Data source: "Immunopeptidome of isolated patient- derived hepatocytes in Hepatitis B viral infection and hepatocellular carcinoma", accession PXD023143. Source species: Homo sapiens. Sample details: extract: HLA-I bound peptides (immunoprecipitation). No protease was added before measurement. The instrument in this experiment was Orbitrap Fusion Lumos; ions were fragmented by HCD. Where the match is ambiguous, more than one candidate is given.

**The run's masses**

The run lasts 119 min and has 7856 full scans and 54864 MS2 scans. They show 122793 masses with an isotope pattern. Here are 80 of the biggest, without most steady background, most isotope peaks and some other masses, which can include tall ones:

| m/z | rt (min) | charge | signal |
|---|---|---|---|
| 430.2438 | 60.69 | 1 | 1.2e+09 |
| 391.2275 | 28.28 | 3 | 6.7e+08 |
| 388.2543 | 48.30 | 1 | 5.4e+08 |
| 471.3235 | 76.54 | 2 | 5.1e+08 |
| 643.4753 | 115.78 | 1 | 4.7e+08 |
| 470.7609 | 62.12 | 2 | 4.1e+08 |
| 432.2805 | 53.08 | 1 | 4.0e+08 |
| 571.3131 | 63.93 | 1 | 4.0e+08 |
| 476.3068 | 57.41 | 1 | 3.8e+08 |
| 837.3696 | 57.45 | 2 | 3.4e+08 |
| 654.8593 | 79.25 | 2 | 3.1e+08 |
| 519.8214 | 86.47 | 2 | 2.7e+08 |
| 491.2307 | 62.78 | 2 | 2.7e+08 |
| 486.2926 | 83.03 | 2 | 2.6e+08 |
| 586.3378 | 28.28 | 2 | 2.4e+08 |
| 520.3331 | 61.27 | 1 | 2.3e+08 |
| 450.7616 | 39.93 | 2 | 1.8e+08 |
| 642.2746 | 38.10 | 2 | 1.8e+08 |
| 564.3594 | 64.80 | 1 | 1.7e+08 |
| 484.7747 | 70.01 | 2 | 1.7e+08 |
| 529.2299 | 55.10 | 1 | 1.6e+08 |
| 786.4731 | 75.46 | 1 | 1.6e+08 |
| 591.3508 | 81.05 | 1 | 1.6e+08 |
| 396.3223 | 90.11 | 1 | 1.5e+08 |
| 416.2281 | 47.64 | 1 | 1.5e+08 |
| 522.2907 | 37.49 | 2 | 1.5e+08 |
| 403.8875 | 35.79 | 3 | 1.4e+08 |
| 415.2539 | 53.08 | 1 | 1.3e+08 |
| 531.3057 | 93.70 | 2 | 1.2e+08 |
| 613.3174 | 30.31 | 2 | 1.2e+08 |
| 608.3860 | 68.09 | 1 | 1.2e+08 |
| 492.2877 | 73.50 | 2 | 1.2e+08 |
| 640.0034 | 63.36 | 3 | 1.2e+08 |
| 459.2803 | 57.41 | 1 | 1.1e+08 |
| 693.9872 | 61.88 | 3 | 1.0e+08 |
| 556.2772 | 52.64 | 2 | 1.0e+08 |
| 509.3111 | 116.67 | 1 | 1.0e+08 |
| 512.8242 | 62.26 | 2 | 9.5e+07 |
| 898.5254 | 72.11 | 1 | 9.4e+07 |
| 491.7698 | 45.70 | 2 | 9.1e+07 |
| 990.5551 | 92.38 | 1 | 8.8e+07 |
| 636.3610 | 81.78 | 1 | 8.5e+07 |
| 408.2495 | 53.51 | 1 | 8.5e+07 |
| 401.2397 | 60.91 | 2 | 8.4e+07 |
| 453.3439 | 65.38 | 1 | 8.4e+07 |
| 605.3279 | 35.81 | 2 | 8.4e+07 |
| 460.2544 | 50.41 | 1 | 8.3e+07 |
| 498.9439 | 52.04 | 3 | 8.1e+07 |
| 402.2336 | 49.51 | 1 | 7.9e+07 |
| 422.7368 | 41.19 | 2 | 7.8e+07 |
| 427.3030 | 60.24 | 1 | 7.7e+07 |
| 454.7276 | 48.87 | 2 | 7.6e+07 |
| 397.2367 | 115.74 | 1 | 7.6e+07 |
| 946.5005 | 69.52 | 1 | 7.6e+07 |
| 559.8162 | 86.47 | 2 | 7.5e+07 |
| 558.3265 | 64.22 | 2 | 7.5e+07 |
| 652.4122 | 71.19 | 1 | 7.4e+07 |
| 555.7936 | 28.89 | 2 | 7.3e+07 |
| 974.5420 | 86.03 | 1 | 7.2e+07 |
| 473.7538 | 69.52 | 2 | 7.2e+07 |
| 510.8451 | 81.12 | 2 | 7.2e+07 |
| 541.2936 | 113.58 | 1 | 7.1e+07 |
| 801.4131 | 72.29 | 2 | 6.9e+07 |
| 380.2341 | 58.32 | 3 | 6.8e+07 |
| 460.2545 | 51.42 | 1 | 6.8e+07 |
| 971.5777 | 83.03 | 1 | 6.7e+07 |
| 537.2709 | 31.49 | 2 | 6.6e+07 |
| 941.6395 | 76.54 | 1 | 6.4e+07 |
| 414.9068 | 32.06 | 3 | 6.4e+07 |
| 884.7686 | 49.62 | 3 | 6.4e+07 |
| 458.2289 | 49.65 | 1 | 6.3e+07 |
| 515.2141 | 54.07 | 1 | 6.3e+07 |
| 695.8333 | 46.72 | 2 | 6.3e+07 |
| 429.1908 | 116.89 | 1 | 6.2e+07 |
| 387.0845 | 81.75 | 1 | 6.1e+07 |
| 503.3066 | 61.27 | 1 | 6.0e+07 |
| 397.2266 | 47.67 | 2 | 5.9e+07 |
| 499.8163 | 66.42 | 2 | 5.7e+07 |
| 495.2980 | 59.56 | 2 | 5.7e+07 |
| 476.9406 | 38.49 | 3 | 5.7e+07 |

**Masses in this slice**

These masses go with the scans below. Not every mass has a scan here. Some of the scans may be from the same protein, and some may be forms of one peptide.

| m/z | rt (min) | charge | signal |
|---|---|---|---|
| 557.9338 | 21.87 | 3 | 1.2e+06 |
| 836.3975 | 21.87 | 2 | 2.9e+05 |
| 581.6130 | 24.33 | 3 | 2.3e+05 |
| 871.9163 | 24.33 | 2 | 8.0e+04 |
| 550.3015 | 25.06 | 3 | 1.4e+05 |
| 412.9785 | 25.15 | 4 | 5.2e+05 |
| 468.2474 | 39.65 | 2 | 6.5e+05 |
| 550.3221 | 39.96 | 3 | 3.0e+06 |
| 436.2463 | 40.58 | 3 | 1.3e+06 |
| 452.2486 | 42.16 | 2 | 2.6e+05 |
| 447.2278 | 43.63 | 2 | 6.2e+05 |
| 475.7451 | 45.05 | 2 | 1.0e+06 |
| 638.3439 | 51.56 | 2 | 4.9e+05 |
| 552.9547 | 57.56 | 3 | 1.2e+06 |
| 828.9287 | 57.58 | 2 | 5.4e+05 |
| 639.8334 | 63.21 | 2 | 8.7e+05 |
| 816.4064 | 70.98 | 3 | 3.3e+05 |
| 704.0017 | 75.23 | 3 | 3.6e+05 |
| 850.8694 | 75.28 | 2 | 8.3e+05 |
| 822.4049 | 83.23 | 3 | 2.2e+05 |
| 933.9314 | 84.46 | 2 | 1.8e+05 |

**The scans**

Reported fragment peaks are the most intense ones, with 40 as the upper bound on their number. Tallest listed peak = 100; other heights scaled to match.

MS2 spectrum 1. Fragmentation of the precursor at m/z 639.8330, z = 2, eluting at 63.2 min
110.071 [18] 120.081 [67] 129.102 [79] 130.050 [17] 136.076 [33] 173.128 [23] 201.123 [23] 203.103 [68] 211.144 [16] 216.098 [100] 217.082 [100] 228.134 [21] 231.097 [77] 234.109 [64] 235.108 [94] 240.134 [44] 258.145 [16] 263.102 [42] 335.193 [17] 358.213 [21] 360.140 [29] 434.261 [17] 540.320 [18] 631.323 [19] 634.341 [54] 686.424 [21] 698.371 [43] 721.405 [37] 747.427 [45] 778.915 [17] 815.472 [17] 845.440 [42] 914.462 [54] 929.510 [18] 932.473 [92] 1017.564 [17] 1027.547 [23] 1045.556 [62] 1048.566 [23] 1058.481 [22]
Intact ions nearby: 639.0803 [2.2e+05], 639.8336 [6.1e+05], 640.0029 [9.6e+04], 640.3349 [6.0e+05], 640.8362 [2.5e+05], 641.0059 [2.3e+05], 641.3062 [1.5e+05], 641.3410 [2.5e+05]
Proposed peptide: TEEKPIFSLNT
ID confidence: 0.99
What each peak is:
217.082	y2-NH3
216.098	y2-H2O
235.108	internal-FS
932.473	b8
231.097	b2
203.103	a2
120.081	imm F
234.109	y2
1045.556	b9
914.462	b8-H2O
240.134	internal-EK-H2O
698.371	b6
845.440	b7
360.140	b3
1048.566	y9
1027.547	b9-H2O
201.123	internal-SL
173.128	internal-SL-CO
358.213	internal-PIF
228.134	internal-LN
631.323	prec-NH3(2+)
1017.564	a9
258.145	internal-EK
211.144	internal-PI

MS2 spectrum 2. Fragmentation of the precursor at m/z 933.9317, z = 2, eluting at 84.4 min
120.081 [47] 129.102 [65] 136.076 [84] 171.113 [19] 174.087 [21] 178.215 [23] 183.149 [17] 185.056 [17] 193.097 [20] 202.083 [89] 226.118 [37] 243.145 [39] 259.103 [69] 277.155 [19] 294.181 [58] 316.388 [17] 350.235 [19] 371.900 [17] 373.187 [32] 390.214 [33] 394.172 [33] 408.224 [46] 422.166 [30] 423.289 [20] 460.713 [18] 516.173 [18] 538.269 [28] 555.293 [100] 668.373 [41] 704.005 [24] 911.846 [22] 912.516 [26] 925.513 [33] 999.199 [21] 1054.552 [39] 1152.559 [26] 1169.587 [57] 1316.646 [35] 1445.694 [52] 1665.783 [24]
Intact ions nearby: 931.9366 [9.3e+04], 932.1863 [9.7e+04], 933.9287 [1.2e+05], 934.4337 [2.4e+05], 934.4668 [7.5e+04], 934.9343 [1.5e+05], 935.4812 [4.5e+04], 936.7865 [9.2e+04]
Proposed peptide: NSGYEFDEGSIIFNKF
ID confidence: 0.99
What each peak is:
555.293	y4
202.083	b2
136.076	imm Y
259.103	b3
294.181	y2
1169.587	y10
1445.694	y12
120.081	imm F
408.224	y3
668.373	y5
243.145	internal-NK
1054.552	y9
1316.646	y11
394.172	a4
925.513	y8
390.214	y3-H2O
422.166	b4
538.269	y4-NH3
1152.559	y10-NH3
1665.783	y14
174.087	a2
277.155	y2-NH3
185.056	b2-NH3

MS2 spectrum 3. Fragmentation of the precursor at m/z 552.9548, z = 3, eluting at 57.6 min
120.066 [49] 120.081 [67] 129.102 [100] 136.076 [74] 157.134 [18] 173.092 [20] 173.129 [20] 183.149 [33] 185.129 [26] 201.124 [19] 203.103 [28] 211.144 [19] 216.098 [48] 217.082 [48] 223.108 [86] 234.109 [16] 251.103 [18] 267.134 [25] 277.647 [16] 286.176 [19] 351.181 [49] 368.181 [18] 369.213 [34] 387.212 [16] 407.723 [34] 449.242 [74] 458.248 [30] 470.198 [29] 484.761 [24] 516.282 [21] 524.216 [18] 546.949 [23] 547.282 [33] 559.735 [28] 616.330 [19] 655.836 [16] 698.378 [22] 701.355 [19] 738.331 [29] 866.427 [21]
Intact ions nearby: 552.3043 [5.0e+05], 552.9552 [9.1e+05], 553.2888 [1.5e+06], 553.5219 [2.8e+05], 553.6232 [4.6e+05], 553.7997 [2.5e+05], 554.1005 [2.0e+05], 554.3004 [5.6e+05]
Proposed peptide: SYKTEEKPIFSLNT
ID confidence: 0.90
What each peak is:
223.108	a2
136.076	imm Y
120.081	imm F
120.066	y1
217.082	y2-NH3
216.098	y2-H2O
183.149	internal-PI-CO
547.282	prec-NH3(3+)
738.331	b6
546.949	prec-H2O(3+)
866.427	b7
173.129	internal-SL-CO
201.124	internal-SL
211.144	internal-PI
251.103	b2
655.836	b11(2+)
234.109	y2

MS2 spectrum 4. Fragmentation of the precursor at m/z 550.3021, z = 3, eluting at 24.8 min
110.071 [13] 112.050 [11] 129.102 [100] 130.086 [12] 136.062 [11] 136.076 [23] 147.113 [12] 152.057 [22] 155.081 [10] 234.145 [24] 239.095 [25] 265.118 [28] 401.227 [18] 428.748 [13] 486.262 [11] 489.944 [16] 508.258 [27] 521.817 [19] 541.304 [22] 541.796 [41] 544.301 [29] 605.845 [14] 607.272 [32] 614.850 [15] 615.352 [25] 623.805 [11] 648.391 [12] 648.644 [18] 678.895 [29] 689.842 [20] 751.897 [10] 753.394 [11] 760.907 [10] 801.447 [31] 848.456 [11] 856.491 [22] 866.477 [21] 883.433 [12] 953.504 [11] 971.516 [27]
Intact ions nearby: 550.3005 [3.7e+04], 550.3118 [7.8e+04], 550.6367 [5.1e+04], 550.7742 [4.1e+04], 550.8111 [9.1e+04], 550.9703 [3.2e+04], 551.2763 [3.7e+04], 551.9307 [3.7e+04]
Proposed peptide: YEKADIKGPEDKKK
ID confidence: 0.90
What each peak is:
129.102	y1-H2O
607.272	b5
801.447	y7
678.895	y12(2+)
544.301	prec-H2O(3+)
265.118	a2
136.076	imm Y
521.817	y9(2+)
401.227	y7(2+)
614.850	y11(2+)
605.845	y11-H2O(2+)
147.113	y1
130.086	y1-NH3
848.456	b7
623.805	b11(2+)
751.897	b13(2+)

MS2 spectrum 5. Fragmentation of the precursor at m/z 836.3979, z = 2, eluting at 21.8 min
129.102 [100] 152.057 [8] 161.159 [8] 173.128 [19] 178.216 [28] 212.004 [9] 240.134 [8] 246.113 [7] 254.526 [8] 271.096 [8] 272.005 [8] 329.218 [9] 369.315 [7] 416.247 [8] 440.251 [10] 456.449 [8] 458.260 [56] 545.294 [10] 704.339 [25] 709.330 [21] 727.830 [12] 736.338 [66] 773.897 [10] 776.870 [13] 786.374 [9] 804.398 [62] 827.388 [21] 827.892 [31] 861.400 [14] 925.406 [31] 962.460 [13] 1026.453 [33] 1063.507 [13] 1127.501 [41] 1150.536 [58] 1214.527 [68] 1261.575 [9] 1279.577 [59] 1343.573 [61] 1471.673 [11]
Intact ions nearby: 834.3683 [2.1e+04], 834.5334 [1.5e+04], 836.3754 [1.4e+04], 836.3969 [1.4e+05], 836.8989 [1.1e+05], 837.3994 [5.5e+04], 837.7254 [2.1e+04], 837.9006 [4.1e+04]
Proposed peptide: SLKESTTSEQSARM(+15.99)T
ID confidence: 0.99
What each peak is:
1214.527	y11
736.338	y13(2+)
804.398	prec-CH4SO(2+)
1343.573	y12
1279.577	y12-CH4SO
1150.536	y11-CH4SO
458.260	b4
1127.501	y10
1026.453	y9
827.892	prec-H2O(2+) M+1
925.406	y8
704.339	y13-CH4SO(2+)
709.330	y6
827.388	prec-H2O(2+)
173.128	a2
776.870	b14(2+)
962.460	y9-CH4SO
1063.507	y10-CH4SO
727.830	y13-NH3(2+)
1471.673	y13
440.251	b4-H2O
545.294	b5
329.218	b3

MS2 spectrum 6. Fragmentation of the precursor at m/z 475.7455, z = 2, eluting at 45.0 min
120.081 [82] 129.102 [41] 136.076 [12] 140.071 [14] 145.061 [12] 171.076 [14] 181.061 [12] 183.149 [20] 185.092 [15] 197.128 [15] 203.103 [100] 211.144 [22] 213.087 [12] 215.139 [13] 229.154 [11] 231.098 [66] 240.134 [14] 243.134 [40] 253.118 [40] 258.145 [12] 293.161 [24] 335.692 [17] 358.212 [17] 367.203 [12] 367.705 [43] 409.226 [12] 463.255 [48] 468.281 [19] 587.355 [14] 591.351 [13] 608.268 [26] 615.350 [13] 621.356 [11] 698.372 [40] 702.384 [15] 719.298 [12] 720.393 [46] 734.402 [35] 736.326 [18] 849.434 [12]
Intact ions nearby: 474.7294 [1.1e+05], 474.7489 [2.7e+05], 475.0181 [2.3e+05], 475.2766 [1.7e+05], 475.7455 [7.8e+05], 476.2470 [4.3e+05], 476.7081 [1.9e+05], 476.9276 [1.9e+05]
Compared with scan 1, this peptide measures about 328.17 Da lighter. Recurring here: that scan's b2 and b6. Moved by the same mass: that scan's y9 to 720.393 (y6 here).
Proposed peptide: TEEKPIFS
ID confidence: 0.99
What each peak is:
203.103	a2
120.081	imm F
231.098	b2
463.255	y4
720.393	y6
253.118	y2
698.372	b6
211.144	internal-PI
183.149	internal-PI-CO
468.281	internal-EKPI
358.212	internal-PIF
702.384	y6-H2O
240.134	internal-EK-H2O
591.351	y5
213.087	b2-H2O
258.145	internal-EK
849.434	y7

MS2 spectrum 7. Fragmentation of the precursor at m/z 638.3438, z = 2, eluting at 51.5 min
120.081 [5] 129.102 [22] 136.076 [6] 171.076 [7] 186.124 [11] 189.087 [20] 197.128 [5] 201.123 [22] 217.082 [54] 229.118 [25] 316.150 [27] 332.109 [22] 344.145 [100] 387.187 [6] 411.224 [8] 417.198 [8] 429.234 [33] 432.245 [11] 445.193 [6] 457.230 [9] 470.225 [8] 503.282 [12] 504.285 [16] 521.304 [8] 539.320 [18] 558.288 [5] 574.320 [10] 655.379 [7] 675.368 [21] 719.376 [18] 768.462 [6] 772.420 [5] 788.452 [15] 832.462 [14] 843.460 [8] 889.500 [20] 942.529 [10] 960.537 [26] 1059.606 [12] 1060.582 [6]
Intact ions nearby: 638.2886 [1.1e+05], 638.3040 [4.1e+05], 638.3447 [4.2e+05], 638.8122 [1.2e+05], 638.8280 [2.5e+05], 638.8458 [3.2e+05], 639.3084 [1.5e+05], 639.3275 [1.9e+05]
Proposed peptide: SEVATLTAAGKEV
ID confidence: 0.99
What each peak is:
217.082	b2
316.150	b3
960.537	y10
229.118	y2-H2O
675.368	y7
889.500	y9
189.087	a2
788.452	y8
1059.606	y11
503.282	y5
432.245	y4
186.124	internal-GK
574.320	y6
942.529	y10-H2O
470.225	b5-H2O
521.304	y11-H2O(2+)
387.187	b4

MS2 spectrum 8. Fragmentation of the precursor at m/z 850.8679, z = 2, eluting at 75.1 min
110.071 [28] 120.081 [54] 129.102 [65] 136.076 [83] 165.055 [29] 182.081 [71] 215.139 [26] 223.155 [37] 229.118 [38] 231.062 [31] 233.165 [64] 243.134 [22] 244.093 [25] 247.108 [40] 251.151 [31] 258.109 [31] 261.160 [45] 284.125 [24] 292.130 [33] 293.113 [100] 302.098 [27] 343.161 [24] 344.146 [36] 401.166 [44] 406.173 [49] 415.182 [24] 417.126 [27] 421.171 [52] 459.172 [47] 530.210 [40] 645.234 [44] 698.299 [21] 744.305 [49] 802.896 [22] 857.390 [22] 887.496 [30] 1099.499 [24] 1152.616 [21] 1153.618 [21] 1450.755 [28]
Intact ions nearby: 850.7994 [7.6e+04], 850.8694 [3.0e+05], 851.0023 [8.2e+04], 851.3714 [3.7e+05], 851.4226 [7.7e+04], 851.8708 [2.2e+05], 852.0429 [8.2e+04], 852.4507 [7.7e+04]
Proposed peptide: DDIDADVLQNYQEY
ID confidence: 0.99
What each peak is:
293.113	y2-H2O
136.076	imm Y
182.081	y1
421.171	y3-H2O
744.305	b7
406.173	internal-QNY
459.172	b4
645.234	b6
401.166	internal-DADV
530.210	b5
344.146	b3
231.062	b2
302.098	internal-DAD
415.182	internal-DIDA
1099.499	b10
857.390	b8

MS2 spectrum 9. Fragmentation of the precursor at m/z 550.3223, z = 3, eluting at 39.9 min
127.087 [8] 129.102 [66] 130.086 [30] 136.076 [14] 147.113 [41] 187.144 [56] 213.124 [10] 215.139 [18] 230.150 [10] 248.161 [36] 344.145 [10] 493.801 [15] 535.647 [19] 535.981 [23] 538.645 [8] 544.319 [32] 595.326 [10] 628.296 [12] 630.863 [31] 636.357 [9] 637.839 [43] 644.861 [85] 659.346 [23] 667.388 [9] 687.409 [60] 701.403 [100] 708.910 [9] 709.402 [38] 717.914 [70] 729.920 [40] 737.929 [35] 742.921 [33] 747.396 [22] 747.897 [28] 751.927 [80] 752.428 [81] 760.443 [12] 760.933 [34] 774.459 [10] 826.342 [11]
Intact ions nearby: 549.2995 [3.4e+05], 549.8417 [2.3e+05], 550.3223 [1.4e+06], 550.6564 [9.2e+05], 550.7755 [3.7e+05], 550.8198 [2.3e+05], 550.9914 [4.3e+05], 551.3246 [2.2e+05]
Proposed peptide: TLTFNRTRQAVITK
ID confidence: 0.99
What each peak is:
701.403	b12(2+)
644.861	b11(2+)
752.428	b13(2+) M+1
751.927	b13(2+)
717.914	y12(2+)
129.102	y1-H2O
187.144	a2
147.113	y1
709.402	y12-NH3(2+)
248.161	y2
742.921	b13-H2O(2+)
544.319	prec-H2O(3+)
130.086	y1-NH3
215.139	b2
595.326	b10(2+)
774.459	y13(2+)
230.150	y2-H2O
708.910	y12-H2O(2+)
667.388	y11(2+)

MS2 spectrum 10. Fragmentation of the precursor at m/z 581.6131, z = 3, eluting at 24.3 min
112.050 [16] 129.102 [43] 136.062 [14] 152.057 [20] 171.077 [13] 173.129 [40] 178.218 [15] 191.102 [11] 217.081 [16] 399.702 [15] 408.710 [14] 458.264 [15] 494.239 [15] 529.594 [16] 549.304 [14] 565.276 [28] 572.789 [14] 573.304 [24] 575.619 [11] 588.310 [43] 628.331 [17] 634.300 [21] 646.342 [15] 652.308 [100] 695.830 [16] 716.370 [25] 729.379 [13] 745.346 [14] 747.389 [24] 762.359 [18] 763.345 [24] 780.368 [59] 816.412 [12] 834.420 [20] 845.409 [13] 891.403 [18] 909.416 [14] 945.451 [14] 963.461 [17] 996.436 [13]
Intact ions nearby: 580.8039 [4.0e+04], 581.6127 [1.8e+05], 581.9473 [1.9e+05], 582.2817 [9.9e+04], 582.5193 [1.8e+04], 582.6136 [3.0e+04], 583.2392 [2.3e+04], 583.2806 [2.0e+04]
Against scan 5, this peptide measures about 71.04 Da heavier. The peaks in common include scan 5's b4. Shifted by that mass: that scan's y6 to 780.368 (y7 here), y8 to 996.436 (y9 here).
Proposed peptide: SLKESTTSEQSARM(+15.99)TA
ID confidence: 0.99
What each peak is:
652.308	y6
780.368	y7
588.310	y6-CH4SO
173.129	a2
565.276	y5
716.370	y7-CH4SO
763.345	y7-NH3
747.389	b7
634.300	y6-H2O
834.420	b8
891.403	y8-H2O
762.359	y7-H2O
628.331	b6-H2O
963.461	b9
217.081	internal-ES
494.239	y4
458.264	b4
646.342	b6
945.451	b9-H2O
909.416	y8
408.710	b8-H2O(2+)
729.379	b7-H2O
845.409	y8-CH4SO
996.436	y9
816.412	b8-H2O
191.102	y2

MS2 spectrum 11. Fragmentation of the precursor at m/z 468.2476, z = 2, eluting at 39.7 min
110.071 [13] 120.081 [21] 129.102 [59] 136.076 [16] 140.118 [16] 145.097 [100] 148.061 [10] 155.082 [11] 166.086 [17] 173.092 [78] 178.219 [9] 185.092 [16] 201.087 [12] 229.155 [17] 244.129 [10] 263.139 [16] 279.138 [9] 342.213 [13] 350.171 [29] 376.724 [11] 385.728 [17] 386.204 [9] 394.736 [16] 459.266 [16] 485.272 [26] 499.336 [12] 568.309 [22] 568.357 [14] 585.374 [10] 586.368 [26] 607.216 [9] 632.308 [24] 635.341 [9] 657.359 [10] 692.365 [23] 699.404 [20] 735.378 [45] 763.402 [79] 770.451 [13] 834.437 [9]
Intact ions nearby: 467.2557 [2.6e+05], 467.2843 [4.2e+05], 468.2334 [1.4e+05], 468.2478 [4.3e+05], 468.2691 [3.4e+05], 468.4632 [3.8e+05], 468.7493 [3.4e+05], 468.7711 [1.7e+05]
Proposed peptide: TAAGKEVM(+15.99)L
ID confidence: 0.99
What each peak is:
145.097	a2
763.402	y7
173.092	b2
692.365	y6
699.404	y7-CH4SO
155.082	b2-H2O
657.359	b7
244.129	b3
635.341	y5
834.437	y8
279.138	y2
386.204	internal-AGKE

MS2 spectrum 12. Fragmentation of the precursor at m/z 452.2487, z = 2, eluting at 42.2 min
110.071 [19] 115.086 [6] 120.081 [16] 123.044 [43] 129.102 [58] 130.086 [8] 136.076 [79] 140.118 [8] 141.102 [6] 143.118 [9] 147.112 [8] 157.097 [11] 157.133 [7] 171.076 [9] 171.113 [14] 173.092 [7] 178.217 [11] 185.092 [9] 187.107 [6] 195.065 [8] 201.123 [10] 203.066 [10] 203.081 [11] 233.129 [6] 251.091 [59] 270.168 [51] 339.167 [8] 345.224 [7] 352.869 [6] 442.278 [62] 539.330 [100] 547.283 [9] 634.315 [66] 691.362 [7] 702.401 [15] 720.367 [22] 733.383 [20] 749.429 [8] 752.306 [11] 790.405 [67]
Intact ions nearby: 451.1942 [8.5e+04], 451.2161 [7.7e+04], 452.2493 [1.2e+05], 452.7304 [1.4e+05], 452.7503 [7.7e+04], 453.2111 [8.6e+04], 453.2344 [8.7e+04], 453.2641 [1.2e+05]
Proposed peptide: IGVSSDRGL
ID confidence: 0.99
What each peak is:
790.405	y8
634.315	y6
733.383	y7
171.113	b2
143.118	a2
547.283	y5
345.224	y3

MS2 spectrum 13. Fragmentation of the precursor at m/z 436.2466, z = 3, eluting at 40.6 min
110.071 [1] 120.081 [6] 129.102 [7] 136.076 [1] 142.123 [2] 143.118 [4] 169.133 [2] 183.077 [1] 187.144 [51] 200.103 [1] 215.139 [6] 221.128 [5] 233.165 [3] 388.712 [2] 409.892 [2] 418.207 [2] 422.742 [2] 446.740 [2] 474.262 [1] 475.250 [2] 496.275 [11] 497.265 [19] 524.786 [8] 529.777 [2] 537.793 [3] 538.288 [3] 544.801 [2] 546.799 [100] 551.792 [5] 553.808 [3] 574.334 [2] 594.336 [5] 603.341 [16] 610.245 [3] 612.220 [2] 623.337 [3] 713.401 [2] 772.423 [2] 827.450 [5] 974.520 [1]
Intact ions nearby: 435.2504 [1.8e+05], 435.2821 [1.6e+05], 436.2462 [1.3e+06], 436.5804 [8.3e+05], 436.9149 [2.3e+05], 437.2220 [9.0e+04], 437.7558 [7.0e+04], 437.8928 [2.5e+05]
Compared with scan 9, this peptide measures about 342.23 Da lighter. The peaks in common include scan 9's b2. Shifted by that mass, divided by the ion's charge: scan 9's y11(2+) to 496.275 (y8(2+) here), y12(2+) to 546.799 (y9(2+) here), y13(2+) to 603.341 (y10(2+) here).
Proposed peptide: TLTFNRTRQAV
ID confidence: 0.99
What each peak is:
546.799	y9(2+)
187.144	a2
603.341	y10(2+)
496.275	y8(2+)
215.139	b2
120.081	imm F
827.450	y7-NH3
594.336	y10-H2O(2+)
538.288	y9-NH3(2+)
537.793	y9-H2O(2+)
422.742	y7(2+)
574.334	y5
713.401	y6-NH3
200.103	internal-QA
974.520	y8-NH3

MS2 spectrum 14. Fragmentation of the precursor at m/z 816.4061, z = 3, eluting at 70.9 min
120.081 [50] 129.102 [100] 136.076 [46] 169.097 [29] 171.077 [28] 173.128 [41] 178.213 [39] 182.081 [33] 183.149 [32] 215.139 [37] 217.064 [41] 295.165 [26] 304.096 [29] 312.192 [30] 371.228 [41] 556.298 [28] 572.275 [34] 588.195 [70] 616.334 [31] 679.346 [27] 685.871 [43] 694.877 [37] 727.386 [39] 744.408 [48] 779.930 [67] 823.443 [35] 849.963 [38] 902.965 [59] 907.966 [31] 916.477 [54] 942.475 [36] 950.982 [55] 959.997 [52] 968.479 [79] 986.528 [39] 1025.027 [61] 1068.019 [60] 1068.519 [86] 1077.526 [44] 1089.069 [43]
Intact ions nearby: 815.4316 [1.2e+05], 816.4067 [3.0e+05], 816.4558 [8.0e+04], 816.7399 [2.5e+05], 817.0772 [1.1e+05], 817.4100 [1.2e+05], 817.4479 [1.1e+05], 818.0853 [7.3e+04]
Proposed peptide: KTEEKPIFSLNTVASADSM(+15.99)SIY
ID confidence: 0.90
What each peak is:
1068.519	b20-NH3(2+)
779.930	b14(2+)
1068.019	b20-H2O(2+)
950.982	b18-H2O(2+)
916.477	b17(2+)
959.997	b18(2+)
120.081	imm F
744.408	b13(2+)
136.076	imm Y
685.871	b12-H2O(2+)
849.963	b16-H2O(2+)
694.877	b12(2+)
823.443	b15(2+)
182.081	y1
907.966	b17-NH3(2+)
616.334	b5
295.165	y2

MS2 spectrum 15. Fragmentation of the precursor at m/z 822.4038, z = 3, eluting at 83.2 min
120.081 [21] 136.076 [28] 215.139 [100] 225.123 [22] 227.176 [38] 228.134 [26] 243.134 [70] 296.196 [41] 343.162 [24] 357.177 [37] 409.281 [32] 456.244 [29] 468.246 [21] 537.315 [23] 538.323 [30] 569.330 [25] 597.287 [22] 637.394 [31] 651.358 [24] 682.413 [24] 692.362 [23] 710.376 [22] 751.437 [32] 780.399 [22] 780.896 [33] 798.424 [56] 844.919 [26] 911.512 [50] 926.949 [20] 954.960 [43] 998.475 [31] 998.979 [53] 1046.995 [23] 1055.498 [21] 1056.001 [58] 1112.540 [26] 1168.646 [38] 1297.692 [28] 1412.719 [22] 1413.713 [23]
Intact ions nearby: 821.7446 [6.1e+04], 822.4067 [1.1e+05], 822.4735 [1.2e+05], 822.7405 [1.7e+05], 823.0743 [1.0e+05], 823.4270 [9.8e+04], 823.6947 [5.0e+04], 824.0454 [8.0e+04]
Proposed peptide: ELLNSGYEFDEGSIIFNKFRS
ID confidence: 0.99
What each peak is:
215.139	a2
243.134	b2
798.424	y6
998.979	y17(2+) M+1
911.512	y7
954.960	y16(2+)
227.176	internal-LL
1168.646	y10
780.896	y13(2+) M+1
998.475	y17(2+)
1297.692	y11
136.076	imm Y
844.919	y14(2+)
228.134	internal-LN
651.358	y5
1413.713	y12 M+1
1046.995	y18-NH3(2+)
537.315	y4
597.287	b6-NH3
225.123	b2-H2O
780.399	y13(2+)
1412.719	y12
120.081	imm F
1055.498	y18(2+)

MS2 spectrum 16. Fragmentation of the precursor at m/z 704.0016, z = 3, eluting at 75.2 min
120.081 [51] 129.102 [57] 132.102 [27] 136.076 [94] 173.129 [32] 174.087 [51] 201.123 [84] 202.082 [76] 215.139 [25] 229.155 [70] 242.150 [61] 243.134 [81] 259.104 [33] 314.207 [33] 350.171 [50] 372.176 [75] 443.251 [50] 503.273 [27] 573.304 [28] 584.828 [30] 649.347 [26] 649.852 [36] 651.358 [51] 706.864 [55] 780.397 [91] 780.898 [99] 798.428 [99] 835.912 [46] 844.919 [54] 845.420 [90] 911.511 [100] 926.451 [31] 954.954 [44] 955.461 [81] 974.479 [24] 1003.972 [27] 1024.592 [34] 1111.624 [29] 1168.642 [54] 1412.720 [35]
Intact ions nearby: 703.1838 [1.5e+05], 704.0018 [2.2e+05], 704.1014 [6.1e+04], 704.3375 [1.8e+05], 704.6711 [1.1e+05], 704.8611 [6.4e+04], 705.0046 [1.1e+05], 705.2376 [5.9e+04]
Relative to scan 2, this peptide measures about 243.13 Da heavier. Recurring here: scan 2's b2 and b3. Moved by the same mass: that scan's y3 to 651.358 (y5 here), y4 to 798.428 (y6 here), y5 to 911.511 (y7 here), y8 to 1168.642 (y10 here), y10 to 1412.720 (y12 here).
Proposed peptide: NSGYEFDEGSIIFNKFRS
ID confidence: 0.99
What each peak is:
911.511	y7
780.898	y13(2+) M+1
798.428	y6
136.076	imm Y
780.397	y13(2+)
845.420	y14(2+) M+1
201.123	internal-SI
955.461	y16(2+) M+1
202.082	b2
706.864	y12(2+)
1168.642	y10
844.919	y14(2+)
120.081	imm F
651.358	y5
174.087	a2
835.912	y14-H2O(2+)
954.954	y16(2+)
649.852	y11(2+) M+1
1412.720	y12
1024.592	y8
259.104	b3
314.207	internal-SII
173.129	internal-SI-CO
926.451	y15(2+)
584.828	y10(2+)
1111.624	y9
649.347	y11(2+)

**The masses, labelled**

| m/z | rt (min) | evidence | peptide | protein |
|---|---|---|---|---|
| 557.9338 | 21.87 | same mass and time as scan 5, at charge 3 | SLKESTTSEQSARM(+15.99)T | ATP5F1C |
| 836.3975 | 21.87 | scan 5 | SLKESTTSEQSARM(+15.99)T | ATP5F1C |
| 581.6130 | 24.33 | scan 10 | SLKESTTSEQSARM(+15.99)TA | ATP5F1C |
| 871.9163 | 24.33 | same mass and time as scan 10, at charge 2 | SLKESTTSEQSARM(+15.99)TA | ATP5F1C |
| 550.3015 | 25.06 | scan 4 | YEKADIKGPEDKKK | ATP5F1C |
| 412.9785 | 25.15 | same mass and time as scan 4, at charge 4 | YEKADIKGPEDKKK | ATP5F1C |
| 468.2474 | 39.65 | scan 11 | TAAGKEVM(+15.99)L | ATP5F1C |
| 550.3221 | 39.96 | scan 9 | TLTFNRTRQAVITK | ATP5F1C |
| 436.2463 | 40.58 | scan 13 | TLTFNRTRQAV | ATP5F1C |
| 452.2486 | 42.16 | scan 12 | IGVSSDRGL | ATP5F1C |
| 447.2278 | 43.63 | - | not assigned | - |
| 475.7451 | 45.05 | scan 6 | TEEKPIFS | ATP5F1C |
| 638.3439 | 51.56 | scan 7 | SEVATLTAAGKEV | ATP5F1C |
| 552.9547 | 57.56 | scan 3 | SYKTEEKPIFSLNT | ATP5F1C |
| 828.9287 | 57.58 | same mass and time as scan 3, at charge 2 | SYKTEEKPIFSLNT | ATP5F1C |
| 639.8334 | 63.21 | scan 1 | TEEKPIFSLNT | ATP5F1C |
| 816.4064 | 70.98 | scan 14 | KTEEKPIFSLNTVASADSM(+15.99)SIY | ATP5F1C |
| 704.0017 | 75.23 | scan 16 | NSGYEFDEGSIIFNKFRS | ATP5F1C |
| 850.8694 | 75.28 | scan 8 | DDIDADVLQNYQEY | ATP5F1C |
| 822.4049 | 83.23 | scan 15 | ELLNSGYEFDEGSIIFNKFRS | ATP5F1C |
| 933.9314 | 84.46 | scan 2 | NSGYEFDEGSIIFNKF | ATP5F1C |

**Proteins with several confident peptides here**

- Scans 1, 2, 3, 4, 5, 6, 7, 8, 9, 10, 11, 12, 13, 14, 15 and 16: 16 peptides of ATP synthase F(1) complex subunit gamma, mitochondrial (ATP5F1C, P36542). These scans cover residues 77-90, 94-102, 116-130, 172-192, 195-232, 241-256 and 272-285 of its 298 residues.